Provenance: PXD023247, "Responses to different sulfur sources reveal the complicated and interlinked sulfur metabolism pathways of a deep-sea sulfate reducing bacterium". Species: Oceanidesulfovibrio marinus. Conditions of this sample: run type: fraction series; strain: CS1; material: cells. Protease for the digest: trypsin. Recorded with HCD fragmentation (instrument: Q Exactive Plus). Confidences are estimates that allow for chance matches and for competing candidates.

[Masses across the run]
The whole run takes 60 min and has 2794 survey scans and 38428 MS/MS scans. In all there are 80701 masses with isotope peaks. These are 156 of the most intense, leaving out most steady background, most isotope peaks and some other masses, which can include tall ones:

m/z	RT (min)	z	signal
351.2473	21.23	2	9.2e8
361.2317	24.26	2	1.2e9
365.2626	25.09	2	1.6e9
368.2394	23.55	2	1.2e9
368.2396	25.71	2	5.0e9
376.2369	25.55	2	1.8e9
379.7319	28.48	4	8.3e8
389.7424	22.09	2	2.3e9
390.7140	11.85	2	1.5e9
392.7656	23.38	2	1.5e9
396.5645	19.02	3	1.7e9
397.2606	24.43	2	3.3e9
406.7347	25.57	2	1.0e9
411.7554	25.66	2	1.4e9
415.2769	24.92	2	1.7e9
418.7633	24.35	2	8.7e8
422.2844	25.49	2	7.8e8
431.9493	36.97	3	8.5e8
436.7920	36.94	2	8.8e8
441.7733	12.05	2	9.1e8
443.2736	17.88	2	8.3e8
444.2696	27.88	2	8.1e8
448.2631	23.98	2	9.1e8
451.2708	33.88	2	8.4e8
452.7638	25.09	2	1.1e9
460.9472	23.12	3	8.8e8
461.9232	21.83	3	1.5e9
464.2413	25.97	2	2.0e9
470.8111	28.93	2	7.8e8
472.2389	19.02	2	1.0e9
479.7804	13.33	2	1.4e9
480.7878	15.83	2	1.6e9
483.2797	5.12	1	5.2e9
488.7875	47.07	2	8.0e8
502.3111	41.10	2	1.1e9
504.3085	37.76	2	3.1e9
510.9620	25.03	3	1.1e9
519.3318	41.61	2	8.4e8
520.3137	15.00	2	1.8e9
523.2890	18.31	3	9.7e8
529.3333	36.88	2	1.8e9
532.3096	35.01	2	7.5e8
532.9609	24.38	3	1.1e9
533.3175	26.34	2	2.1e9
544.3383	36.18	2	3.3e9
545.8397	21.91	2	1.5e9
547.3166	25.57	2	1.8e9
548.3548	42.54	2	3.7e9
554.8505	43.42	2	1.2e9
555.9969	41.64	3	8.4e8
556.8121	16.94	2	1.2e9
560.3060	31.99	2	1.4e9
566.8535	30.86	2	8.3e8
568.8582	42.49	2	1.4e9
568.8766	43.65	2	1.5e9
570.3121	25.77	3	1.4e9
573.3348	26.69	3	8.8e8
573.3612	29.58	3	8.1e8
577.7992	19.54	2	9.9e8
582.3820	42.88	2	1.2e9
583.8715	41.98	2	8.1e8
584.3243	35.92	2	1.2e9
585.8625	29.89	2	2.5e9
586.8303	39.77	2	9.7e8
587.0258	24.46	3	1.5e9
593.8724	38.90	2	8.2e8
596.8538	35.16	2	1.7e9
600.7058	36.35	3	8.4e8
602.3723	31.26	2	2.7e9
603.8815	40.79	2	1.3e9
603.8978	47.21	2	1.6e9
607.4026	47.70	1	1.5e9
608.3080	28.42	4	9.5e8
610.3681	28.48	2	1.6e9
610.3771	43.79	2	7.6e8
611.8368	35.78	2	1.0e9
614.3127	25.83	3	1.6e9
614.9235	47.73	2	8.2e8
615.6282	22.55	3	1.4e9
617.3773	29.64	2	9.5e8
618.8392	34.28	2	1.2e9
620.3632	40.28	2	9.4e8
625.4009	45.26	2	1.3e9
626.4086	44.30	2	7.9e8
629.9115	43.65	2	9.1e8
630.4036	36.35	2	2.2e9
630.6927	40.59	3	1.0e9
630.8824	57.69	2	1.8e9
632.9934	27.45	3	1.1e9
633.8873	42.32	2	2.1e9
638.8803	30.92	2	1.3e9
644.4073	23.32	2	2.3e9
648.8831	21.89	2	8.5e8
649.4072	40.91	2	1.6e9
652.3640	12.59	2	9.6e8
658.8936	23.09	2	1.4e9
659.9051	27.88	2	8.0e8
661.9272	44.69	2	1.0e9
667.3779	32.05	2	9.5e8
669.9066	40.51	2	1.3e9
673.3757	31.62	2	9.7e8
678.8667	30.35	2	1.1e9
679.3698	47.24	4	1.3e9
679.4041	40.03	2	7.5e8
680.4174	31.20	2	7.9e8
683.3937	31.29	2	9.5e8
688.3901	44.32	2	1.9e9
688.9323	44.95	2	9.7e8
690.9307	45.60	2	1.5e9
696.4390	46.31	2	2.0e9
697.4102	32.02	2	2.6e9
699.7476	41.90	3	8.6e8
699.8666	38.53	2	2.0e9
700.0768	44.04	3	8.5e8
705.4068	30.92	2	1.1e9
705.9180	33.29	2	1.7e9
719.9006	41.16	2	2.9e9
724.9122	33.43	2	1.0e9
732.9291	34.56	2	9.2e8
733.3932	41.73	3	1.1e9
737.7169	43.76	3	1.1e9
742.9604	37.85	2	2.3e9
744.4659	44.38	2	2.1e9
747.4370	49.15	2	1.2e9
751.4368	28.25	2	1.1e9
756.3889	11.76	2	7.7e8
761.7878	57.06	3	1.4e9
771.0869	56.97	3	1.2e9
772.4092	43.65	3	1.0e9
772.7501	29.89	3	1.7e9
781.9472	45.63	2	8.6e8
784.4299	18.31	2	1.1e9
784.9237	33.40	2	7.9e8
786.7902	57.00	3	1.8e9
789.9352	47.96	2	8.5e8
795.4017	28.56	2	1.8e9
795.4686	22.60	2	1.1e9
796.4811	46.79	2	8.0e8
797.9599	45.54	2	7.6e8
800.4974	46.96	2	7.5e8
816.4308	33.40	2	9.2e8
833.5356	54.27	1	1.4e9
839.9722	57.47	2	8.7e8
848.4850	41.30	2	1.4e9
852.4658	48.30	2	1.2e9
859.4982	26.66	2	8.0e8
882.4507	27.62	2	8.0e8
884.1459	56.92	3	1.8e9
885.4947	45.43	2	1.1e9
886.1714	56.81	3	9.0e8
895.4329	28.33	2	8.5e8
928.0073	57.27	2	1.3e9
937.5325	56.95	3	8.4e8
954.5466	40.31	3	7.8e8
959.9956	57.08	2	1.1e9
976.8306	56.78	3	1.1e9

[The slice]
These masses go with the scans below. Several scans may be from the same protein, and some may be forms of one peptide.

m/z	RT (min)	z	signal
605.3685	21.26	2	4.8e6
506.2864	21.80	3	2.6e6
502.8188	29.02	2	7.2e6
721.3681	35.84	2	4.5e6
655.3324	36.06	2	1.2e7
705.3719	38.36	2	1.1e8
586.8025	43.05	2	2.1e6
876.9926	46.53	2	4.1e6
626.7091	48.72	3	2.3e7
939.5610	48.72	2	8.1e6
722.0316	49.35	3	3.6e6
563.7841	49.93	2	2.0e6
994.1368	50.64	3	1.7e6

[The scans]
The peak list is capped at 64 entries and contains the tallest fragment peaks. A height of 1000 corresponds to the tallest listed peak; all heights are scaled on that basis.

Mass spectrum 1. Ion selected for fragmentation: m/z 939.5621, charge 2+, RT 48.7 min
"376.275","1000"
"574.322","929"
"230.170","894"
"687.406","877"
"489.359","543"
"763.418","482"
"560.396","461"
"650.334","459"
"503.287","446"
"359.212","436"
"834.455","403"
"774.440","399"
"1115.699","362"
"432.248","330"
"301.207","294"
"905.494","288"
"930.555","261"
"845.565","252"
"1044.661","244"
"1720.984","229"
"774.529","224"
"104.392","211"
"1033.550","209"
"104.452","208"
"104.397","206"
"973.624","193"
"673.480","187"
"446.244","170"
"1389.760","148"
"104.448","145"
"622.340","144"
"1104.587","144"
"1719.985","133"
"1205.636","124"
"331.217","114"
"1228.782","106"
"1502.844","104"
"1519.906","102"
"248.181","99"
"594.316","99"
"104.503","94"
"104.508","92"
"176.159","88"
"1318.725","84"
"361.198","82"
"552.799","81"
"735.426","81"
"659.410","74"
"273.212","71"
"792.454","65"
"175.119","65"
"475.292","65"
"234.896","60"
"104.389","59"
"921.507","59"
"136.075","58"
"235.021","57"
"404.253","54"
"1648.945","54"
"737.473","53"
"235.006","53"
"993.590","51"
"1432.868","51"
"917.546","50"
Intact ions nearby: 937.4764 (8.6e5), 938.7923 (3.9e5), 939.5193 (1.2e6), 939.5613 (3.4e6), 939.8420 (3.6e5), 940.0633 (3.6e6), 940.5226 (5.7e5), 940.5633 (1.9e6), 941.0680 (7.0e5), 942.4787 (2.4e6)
Labelled peaks: 376.28 -> y1; 489.36 -> y2; 560.40 -> y3; 673.48 -> y4; 774.53 -> y5; 845.57 -> y6; 973.62 -> y7; 1044.66 -> y8; 1115.70 -> y9; 1228.78 -> y10; 1432.87 -> y12; 1519.91 -> y13; 359.21 -> b1; 446.24 -> b2; 650.33 -> b4; 763.42 -> b5; 834.46 -> b6; 905.49 -> b7; 1033.55 -> b8; 1104.59 -> b9; 1205.64 -> b10; 1318.73 -> b11; 1389.76 -> b12; 1502.84 -> b13; 331.22 -> a1; 622.34 -> a4; 735.43 -> a5; 930.56 -> p-18(2+); 230.17 -> tag ion
Peptide call: [+229.1629]-ESGFIAAQATLALK[+229.1629] - 99%

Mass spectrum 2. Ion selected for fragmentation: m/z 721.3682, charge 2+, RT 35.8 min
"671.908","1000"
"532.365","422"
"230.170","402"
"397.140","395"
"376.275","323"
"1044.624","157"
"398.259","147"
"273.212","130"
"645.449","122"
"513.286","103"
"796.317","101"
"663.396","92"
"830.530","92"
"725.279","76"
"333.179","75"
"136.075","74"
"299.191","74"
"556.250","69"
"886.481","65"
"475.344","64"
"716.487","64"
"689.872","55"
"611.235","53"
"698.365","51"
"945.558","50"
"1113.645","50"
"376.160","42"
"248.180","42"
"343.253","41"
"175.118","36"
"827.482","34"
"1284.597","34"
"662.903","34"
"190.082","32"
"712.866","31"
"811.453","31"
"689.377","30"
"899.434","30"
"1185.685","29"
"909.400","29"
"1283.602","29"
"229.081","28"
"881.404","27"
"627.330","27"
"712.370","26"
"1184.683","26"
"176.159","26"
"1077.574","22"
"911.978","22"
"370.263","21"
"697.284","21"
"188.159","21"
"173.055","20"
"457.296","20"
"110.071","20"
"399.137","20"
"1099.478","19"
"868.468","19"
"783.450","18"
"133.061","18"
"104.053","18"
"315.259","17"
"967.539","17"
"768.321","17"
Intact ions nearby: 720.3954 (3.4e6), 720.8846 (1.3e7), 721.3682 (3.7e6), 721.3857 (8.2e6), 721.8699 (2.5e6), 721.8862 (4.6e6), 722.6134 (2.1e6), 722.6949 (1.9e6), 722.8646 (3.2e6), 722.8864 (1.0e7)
Labelled peaks: 175.12 -> y1; 556.25 -> y3; 1099.48 -> y8; 343.25 -> b1; 457.30 -> b2; 886.48 -> b6; 376.16 -> y2-17; 868.47 -> b6-18; 315.26 -> a1; 136.08 -> imm Y; 230.17 -> tag ion
Peptide call: [+229.1629]-LNINSDYW[+31.9898]R - 35%

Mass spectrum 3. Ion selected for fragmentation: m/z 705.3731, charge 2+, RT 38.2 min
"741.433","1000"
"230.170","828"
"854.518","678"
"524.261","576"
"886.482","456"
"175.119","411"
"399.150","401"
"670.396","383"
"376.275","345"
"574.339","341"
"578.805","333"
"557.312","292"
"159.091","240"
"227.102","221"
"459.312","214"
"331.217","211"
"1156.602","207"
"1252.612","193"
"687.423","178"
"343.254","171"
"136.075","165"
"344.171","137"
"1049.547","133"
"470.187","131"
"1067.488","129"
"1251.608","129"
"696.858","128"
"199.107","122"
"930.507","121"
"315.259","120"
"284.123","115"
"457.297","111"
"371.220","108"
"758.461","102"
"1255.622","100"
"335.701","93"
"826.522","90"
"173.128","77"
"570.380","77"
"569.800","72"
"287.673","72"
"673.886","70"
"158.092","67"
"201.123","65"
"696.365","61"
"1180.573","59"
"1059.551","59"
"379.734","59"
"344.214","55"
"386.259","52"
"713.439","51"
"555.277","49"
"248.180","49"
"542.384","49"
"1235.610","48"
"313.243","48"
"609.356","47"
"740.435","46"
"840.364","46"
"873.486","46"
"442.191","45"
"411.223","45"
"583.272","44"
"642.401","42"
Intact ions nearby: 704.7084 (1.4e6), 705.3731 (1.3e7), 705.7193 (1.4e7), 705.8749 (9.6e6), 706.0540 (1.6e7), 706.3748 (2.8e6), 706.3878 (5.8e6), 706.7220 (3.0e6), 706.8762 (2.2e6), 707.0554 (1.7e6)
Labelled peaks: 175.12 -> y1; 524.26 -> y3; 840.36 -> y6; 1067.49 -> y8; 343.25 -> b1; 457.30 -> b2; 570.38 -> b3; 886.48 -> b6; 1049.55 -> b7; 158.09 -> y1-17; 344.17 -> y2-17; 315.26 -> a1; 542.38 -> a3; 696.37 -> p-18(2+); 696.86 -> p-17(2+); 136.08 -> imm Y; 159.09 -> imm W; 230.17 -> tag ion
Peptide call: [+229.1629]-LNINSDYWR - 99%

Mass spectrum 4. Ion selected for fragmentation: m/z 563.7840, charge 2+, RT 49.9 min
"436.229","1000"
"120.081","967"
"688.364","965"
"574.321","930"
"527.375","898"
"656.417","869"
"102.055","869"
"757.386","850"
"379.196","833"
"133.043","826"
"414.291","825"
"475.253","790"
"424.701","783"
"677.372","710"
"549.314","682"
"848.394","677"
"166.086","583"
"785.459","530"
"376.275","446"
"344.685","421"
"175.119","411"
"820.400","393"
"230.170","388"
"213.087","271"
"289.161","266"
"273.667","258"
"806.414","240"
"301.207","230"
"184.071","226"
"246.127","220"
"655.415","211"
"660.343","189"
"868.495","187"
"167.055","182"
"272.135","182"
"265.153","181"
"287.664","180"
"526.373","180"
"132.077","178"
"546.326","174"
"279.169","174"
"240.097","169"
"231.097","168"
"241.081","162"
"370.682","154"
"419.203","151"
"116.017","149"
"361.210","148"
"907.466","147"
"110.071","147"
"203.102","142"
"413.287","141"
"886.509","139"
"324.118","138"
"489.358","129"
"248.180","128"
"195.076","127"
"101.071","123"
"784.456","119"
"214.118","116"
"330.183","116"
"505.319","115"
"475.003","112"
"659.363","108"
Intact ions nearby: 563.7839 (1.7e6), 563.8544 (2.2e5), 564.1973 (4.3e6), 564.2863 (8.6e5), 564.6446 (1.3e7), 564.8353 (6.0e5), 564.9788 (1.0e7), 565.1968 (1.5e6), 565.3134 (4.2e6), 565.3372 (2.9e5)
Labelled peaks: 166.09 -> y1; 279.17 -> y2; 361.21 -> b1; 475.25 -> b2; 574.32 -> b3; 688.36 -> b4; 848.39 -> b5; 546.33 -> a3; 820.40 -> a5; 120.08 -> imm F; 133.04 -> imm C(cam); 230.17 -> tag ion
Peptide call: [+229.1629]-MNVNC[+57.0215]LF - 99%

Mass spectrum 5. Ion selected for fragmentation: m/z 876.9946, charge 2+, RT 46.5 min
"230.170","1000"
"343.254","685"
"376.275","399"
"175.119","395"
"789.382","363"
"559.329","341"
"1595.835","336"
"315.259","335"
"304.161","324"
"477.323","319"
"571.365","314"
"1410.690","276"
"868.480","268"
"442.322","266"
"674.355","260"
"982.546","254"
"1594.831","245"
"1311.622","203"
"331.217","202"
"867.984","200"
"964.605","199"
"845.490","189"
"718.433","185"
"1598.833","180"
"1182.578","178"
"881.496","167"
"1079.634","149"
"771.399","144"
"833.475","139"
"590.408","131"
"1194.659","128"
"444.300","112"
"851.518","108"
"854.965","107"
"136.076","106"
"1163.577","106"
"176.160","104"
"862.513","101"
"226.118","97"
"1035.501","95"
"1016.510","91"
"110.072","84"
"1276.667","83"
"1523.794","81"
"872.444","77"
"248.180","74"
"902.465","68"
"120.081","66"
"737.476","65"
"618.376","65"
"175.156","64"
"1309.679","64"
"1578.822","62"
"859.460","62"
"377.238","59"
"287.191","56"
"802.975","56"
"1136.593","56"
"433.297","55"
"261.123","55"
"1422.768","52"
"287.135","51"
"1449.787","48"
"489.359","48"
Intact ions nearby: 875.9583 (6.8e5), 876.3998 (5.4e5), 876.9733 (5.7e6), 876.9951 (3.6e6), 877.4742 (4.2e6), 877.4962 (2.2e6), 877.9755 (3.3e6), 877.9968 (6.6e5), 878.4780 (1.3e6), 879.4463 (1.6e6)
Labelled peaks: 376.28 -> y1; 477.32 -> y2; 590.41 -> y3; 737.48 -> y4; 851.52 -> y5; 964.61 -> y6; 1079.63 -> y7; 1194.66 -> y8; 1309.68 -> y9; 1422.77 -> y10; 331.22 -> b1; 444.30 -> b2; 559.33 -> b3; 674.36 -> b4; 789.38 -> b5; 902.47 -> b6; 1016.51 -> b7; 1163.58 -> b8; 1276.67 -> b9; 867.98 -> p-18(2+); 868.48 -> p-17(2+); 120.08 -> imm F; 230.17 -> tag ion
Peptide call: [+229.1629]-TIDN[+0.9840]DINFITK[+229.1629] - 99%

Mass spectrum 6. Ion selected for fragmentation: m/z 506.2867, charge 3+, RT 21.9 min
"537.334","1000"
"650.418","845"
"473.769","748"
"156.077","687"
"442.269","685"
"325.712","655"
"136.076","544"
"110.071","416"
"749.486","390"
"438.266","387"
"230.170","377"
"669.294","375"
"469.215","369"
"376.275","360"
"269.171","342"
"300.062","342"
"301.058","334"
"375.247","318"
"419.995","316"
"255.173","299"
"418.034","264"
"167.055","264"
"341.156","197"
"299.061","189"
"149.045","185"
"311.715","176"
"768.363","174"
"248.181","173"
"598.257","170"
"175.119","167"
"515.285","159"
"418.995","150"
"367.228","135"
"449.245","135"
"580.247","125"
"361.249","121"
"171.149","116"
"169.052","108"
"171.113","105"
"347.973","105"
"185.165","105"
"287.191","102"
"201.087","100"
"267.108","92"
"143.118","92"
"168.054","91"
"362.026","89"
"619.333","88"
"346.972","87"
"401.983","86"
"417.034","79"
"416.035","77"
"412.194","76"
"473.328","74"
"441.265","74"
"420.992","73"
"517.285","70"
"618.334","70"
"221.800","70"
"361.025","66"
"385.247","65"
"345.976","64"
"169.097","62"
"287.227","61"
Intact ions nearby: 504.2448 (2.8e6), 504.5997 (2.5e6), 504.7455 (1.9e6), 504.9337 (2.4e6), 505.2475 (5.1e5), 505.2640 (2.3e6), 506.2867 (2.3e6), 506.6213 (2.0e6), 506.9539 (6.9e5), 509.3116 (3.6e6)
Labelled peaks: 156.08 -> y1; 341.16 -> y3; 412.19 -> y4; 469.22 -> y5; 598.26 -> y6; 669.29 -> y7; 768.36 -> y8; 367.23 -> b1; 438.27 -> b2; 537.33 -> b3; 269.17 -> b3(2+); 650.42 -> b4; 325.71 -> b4(2+); 749.49 -> b5; 375.25 -> b5(2+); 267.11 -> y2-17; 580.25 -> y6-18; 143.12 -> AV-28 internal; 171.11 -> AV internal; 201.09 -> AE internal; 110.07 -> imm H; 230.17 -> tag ion
Peptide call: [+229.1629]-HAVIVVAEGAGQH - 99%

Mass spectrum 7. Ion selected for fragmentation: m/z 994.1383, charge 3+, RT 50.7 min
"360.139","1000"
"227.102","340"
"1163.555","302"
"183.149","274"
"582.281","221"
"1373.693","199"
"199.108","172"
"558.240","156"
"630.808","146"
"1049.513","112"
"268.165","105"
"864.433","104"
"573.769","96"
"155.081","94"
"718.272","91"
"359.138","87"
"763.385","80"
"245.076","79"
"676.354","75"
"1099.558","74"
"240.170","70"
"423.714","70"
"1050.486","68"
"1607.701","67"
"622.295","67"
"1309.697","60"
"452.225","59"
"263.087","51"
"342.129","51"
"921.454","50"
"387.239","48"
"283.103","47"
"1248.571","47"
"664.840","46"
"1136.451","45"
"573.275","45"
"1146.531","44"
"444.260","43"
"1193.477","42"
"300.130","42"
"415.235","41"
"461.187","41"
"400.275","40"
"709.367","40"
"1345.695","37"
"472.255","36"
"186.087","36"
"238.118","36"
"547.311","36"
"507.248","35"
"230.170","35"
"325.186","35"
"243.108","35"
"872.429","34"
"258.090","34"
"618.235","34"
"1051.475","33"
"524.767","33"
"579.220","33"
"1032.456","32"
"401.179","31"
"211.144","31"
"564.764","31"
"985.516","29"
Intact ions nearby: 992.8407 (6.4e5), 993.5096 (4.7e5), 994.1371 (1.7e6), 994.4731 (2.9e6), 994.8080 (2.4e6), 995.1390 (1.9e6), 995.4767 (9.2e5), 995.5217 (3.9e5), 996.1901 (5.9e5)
Labelled peaks: 263.09 -> y2; 360.14 -> y3; 461.19 -> y4; 558.24 -> y5; 718.27 -> y6; 1136.45 -> y10; 1193.48 -> y11; 1607.70 -> y15; 400.28 -> b2; 547.31 -> b3; 676.35 -> b4; 763.39 -> b5; 864.43 -> b6; 921.45 -> b7; 1049.51 -> b8; 1163.56 -> b9; 1373.69 -> b11; 245.08 -> y2-18; 342.13 -> y3-18; 985.52 -> b8-64; 1099.56 -> b9-64; 1146.53 -> b9-17; 1309.70 -> b11-64; 1345.70 -> a11; 155.08 -> PG internal; 183.15 -> PI-28 internal; 186.09 -> GQ internal; 199.11 -> PT internal; 211.14 -> PI internal; 227.10 -> PE internal; 243.11 -> QN internal; 258.09 -> C[+57.0215]P internal; 268.17 -> IPG internal; 300.13 -> GQN internal; 325.19 -> NPI internal; 359.14 -> C[+57.0215]PT internal; 401.18 -> TGQN internal; 415.24 -> PGIF internal; 472.26 -> PGIFG internal; 579.22 -> PGTYC[+57.0215] internal; 230.17 -> tag ion
Peptide call: [+229.1629]-AVM[+15.9949]ESTGQNPIPGIFGPGTYC[+57.0215]PTPED - 99%

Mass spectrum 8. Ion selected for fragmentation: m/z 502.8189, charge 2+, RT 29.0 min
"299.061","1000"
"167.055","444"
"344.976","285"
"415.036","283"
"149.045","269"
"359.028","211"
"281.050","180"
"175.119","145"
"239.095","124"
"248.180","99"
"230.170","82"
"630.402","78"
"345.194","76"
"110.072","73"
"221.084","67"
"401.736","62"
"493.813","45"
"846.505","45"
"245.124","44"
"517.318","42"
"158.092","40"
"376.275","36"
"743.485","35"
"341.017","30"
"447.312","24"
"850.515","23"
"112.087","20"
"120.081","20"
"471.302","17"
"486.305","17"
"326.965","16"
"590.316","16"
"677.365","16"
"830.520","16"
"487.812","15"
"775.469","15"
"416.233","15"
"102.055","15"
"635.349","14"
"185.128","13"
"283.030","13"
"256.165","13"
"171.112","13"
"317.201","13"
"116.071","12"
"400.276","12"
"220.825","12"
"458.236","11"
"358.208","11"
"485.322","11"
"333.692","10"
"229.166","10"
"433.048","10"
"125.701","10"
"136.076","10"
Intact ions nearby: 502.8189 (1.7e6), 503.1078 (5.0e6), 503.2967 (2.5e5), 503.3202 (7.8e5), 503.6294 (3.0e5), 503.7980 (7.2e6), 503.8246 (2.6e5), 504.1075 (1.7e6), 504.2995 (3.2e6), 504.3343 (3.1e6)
Labelled peaks: 175.12 -> y1; 317.20 -> b1; 517.32 -> b3; 630.40 -> b4; 743.49 -> b5; 830.52 -> b6; 158.09 -> y1-17; 245.12 -> y2-17; 358.21 -> y3-17; 493.81 -> p-18(2+); 112.09 -> imm R-17; 230.17 -> tag ion
Peptide call: [+229.1629]-SSLLLSR - 35% or [+229.1629]-SSLLISR - 35%

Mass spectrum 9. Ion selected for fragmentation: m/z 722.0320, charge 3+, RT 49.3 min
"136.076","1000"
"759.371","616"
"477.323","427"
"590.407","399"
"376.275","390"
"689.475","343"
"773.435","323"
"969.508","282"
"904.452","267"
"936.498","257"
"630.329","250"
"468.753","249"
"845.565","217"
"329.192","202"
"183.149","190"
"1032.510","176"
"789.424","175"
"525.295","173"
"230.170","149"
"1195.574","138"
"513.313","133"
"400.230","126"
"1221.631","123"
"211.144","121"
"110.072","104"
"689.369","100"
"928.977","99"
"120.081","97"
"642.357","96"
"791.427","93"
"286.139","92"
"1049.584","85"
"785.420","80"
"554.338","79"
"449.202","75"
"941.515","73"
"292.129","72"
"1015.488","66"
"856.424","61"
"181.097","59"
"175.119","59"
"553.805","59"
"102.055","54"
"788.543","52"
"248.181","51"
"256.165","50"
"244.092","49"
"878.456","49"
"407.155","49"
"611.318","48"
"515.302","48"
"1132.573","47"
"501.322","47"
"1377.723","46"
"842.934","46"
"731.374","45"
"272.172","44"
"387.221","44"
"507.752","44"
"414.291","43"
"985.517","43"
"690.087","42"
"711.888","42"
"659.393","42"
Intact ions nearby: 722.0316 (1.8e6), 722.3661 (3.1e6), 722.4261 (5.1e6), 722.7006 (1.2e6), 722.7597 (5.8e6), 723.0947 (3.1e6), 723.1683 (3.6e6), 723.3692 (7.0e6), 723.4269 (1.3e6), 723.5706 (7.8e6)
Labelled peaks: 175.12 -> y1; 272.17 -> y2; 329.19 -> y3; 400.23 -> y4; 513.31 -> y5; 642.36 -> y6; 789.42 -> y7; 904.45 -> y8; 1032.51 -> y9; 1195.57 -> y10; 515.30 -> b3; 630.33 -> b4; 759.37 -> b5; 856.42 -> b6; 969.51 -> b7; 1132.57 -> b8; 1015.49 -> y9-17; 507.75 -> y9-18(2+); 731.37 -> a5; 941.52 -> a7; 183.15 -> PL-28 internal; 211.14 -> PL internal; 244.09 -> QD internal; 286.14 -> LGD internal; 292.13 -> YQ internal; 407.16 -> YQD internal; 102.06 -> imm E; 120.08 -> imm F; 136.08 -> imm Y; 230.17 -> tag ion
Peptide call: [+229.1629]-DLGDEPLYQDFELAGPR - 99%

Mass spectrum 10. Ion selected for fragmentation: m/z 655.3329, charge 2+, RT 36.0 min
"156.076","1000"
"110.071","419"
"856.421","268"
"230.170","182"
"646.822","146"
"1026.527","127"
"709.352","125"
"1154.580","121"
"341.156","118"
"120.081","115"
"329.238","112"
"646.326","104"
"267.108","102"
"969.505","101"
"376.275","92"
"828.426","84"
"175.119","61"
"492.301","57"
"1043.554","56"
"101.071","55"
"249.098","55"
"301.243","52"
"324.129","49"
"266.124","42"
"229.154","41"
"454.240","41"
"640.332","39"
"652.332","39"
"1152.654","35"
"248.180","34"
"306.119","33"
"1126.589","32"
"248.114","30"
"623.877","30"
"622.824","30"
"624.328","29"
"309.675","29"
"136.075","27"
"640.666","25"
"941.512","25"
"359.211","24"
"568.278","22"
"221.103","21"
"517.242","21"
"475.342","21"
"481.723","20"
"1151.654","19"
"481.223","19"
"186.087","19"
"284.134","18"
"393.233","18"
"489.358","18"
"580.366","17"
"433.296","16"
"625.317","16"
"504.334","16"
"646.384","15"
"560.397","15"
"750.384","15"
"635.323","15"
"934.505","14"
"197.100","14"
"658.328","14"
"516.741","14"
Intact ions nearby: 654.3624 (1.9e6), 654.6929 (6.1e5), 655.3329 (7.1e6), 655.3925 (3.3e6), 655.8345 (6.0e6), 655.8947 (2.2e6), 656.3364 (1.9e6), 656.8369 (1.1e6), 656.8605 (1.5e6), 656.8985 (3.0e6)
Labelled peaks: 156.08 -> y1; 284.13 -> y2; 341.16 -> y3; 454.24 -> y4; 658.33 -> y6; 329.24 -> b1; 492.30 -> b2; 652.33 -> b3; 709.35 -> b4; 856.42 -> b5; 969.51 -> b6; 1026.53 -> b7; 1154.58 -> b8; 266.12 -> y2-18; 267.11 -> y2-17; 324.13 -> y3-17; 301.24 -> a1; 828.43 -> a5; 941.51 -> a6; 1126.59 -> a8; 646.33 -> p-18(2+); 646.82 -> p-17(2+); 186.09 -> GQ internal; 101.07 -> imm Q; 110.07 -> imm H; 120.08 -> imm F; 136.08 -> imm Y; 230.17 -> tag ion
Peptide call: [+229.1629]-VYC[+57.0215]GFLGQH - 99%

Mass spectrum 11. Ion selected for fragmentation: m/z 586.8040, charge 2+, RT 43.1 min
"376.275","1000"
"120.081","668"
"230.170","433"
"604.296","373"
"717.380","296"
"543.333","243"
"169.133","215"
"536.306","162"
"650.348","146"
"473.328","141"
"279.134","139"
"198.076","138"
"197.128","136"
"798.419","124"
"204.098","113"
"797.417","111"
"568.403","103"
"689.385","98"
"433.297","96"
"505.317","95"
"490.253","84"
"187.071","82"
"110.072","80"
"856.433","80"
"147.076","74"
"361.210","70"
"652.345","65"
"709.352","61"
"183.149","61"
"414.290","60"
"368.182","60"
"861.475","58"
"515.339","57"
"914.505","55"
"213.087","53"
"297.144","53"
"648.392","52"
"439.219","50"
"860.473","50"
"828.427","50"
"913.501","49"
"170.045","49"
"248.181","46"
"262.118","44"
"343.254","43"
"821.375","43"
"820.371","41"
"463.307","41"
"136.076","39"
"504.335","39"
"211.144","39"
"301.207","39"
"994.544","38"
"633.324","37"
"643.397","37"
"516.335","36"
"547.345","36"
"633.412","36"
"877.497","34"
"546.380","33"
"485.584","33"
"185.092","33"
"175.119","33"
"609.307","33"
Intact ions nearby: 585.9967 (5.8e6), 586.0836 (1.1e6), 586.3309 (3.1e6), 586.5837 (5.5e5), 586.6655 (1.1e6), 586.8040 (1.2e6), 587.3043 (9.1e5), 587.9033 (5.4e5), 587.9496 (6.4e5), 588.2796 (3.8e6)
Against scan 10, this peptide measures about 137.06 Da lighter. Shared peaks include that scan's b4 and b5. Shifted by that mass: scan 10's y2 to 147.08 (y1 here), y3 to 204.10 (y2 here).
Labelled peaks: 147.08 -> y1; 204.10 -> y2; 709.35 -> b4; 856.43 -> b5; 187.07 -> y2-17; 828.43 -> a5; 120.08 -> imm F; 136.08 -> imm Y; 230.17 -> tag ion
Peptide call: [+229.1629]-VYC[+57.0215]GFLGQ - 65%

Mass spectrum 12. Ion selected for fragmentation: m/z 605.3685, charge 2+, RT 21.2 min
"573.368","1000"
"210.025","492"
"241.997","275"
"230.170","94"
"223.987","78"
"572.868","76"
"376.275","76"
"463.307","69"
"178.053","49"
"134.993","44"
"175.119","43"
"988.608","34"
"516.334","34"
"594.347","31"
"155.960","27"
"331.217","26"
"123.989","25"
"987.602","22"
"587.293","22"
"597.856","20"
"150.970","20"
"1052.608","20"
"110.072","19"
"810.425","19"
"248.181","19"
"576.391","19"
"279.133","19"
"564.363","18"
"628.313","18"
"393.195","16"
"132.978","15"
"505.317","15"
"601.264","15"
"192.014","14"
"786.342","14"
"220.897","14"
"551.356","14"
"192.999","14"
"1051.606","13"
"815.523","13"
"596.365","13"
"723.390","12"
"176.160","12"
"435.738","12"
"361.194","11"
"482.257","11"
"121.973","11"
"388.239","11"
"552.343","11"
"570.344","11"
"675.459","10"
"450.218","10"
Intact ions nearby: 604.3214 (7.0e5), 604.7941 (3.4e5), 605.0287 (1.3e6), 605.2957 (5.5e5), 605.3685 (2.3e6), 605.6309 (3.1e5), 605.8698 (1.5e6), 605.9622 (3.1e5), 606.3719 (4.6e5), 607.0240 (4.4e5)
Labelled peaks: 376.28 -> y1; 463.31 -> y2; 576.39 -> y3; 675.46 -> y4; 331.22 -> b1; 388.24 -> b2; 570.34 -> b4-64; 573.37 -> p-64(2+); 596.37 -> p-18(2+); 230.17 -> tag ion
Peptide call: [+229.1629]-TGM[+15.9949]VISK[+229.1629] - 90%

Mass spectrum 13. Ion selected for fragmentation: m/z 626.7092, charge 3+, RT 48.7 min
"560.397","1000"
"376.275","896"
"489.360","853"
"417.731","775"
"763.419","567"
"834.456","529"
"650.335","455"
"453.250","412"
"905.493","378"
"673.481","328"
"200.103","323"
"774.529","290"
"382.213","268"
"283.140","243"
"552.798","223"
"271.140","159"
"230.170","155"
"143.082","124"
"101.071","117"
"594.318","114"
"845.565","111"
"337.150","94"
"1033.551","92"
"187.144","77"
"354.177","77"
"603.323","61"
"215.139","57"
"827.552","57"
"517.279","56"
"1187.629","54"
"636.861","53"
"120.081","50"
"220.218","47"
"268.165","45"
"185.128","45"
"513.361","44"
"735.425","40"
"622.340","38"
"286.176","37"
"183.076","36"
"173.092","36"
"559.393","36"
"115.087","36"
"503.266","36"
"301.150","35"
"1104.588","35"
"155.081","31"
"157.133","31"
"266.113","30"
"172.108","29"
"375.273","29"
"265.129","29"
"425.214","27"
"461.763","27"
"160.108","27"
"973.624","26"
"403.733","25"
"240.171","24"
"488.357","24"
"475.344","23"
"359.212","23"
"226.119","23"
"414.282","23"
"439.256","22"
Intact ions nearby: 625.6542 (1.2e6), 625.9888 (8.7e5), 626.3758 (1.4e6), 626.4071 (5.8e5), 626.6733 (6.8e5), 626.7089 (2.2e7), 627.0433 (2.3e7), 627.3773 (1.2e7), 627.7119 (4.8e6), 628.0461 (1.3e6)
Same neutral mass as scan 1, at another charge and at about the same time. Shared peaks include scan 1's b9, y1, y2, y3, y4, y5, y6 and y7.
Labelled peaks: 376.28 -> y1; 489.36 -> y2; 560.40 -> y3; 673.48 -> y4; 774.53 -> y5; 845.57 -> y6; 973.62 -> y7; 359.21 -> b1; 503.27 -> b3; 650.34 -> b4; 763.42 -> b5; 834.46 -> b6; 905.49 -> b7; 1033.55 -> b8; 1104.59 -> b9; 827.55 -> y6-18; 414.28 -> y6-18(2+); 1187.63 -> b10-18; 622.34 -> a4; 735.43 -> a5; 115.09 -> AA-28 internal; 143.08 -> AA internal; 155.08 -> AT-18 internal; 157.13 -> IA-28 internal; 172.11 -> AQ-28 internal; 173.09 -> AT internal; 185.13 -> IA internal; 187.14 -> TL-28 internal; 200.10 -> AQ internal; 215.14 -> TL internal; 268.17 -> ATL-18 internal; 271.14 -> AAQ internal; 283.14 -> QAT-18 internal; 286.18 -> ATL internal; 301.15 -> QAT internal; 101.07 -> imm Q; 120.08 -> imm F; 230.17 -> tag ion
Peptide call: [+229.1629]-ESGFIAAQATLALK[+229.1629] - 99%

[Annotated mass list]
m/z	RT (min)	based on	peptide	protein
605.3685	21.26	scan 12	[+229.1629]-TGM[+15.9949]VISK[+229.1629]	ATP-dependent 6-phosphofructokinase (A0A6P1ZFX2)
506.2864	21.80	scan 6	[+229.1629]-HAVIVVAEGAGQH	ATP-dependent 6-phosphofructokinase (A0A6P1ZFX2)
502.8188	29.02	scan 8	[+229.1629]-SSLLLSR (only a guess)	ATP-dependent 6-phosphofructokinase (A0A6P1ZFX2), if the peptide is right
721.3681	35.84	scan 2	[+229.1629]-LNINSDYW[+31.9898]R (only a guess)	ATP-dependent 6-phosphofructokinase (A0A6P1ZFX2), if the peptide is right
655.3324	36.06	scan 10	[+229.1629]-VYC[+57.0215]GFLGQH	ATP-dependent 6-phosphofructokinase (A0A6P1ZFX2)
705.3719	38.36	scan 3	[+229.1629]-LNINSDYWR	ATP-dependent 6-phosphofructokinase (A0A6P1ZFX2)
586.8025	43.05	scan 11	[+229.1629]-VYC[+57.0215]GFLGQ (uncertain)	ATP-dependent 6-phosphofructokinase (A0A6P1ZFX2), if the peptide is right
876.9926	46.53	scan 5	[+229.1629]-TIDN[+0.9840]DINFITK[+229.1629]	ATP-dependent 6-phosphofructokinase (A0A6P1ZFX2)
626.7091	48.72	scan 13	[+229.1629]-ESGFIAAQATLALK[+229.1629]	ATP-dependent 6-phosphofructokinase (A0A6P1ZFX2)
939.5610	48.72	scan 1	[+229.1629]-ESGFIAAQATLALK[+229.1629]	ATP-dependent 6-phosphofructokinase (A0A6P1ZFX2)
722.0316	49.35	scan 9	[+229.1629]-DLGDEPLYQDFELAGPR	ATP-dependent 6-phosphofructokinase (A0A6P1ZFX2)
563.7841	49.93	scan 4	[+229.1629]-MNVNC[+57.0215]LF	ATP-dependent 6-phosphofructokinase (A0A6P1ZFX2)
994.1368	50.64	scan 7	[+229.1629]-AVM[+15.9949]ESTGQNPIPGIFGPGTYC[+57.0215]PTPED	ATP-dependent 6-phosphofructokinase (A0A6P1ZFX2)

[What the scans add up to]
- Scans 1, 3, 4, 5, 6, 7, 9, 10, 12 and 13: 9 peptides of ATP-dependent 6-phosphofructokinase (DQK91_12980, A0A6P1ZFX2). These scans cover residues 51-67, 167-173, 206-216, 254-267, 300-312, 372-380, 390-396 and 416-450 of its 450 residues. Scans 2, 8 and 11 may belong here too.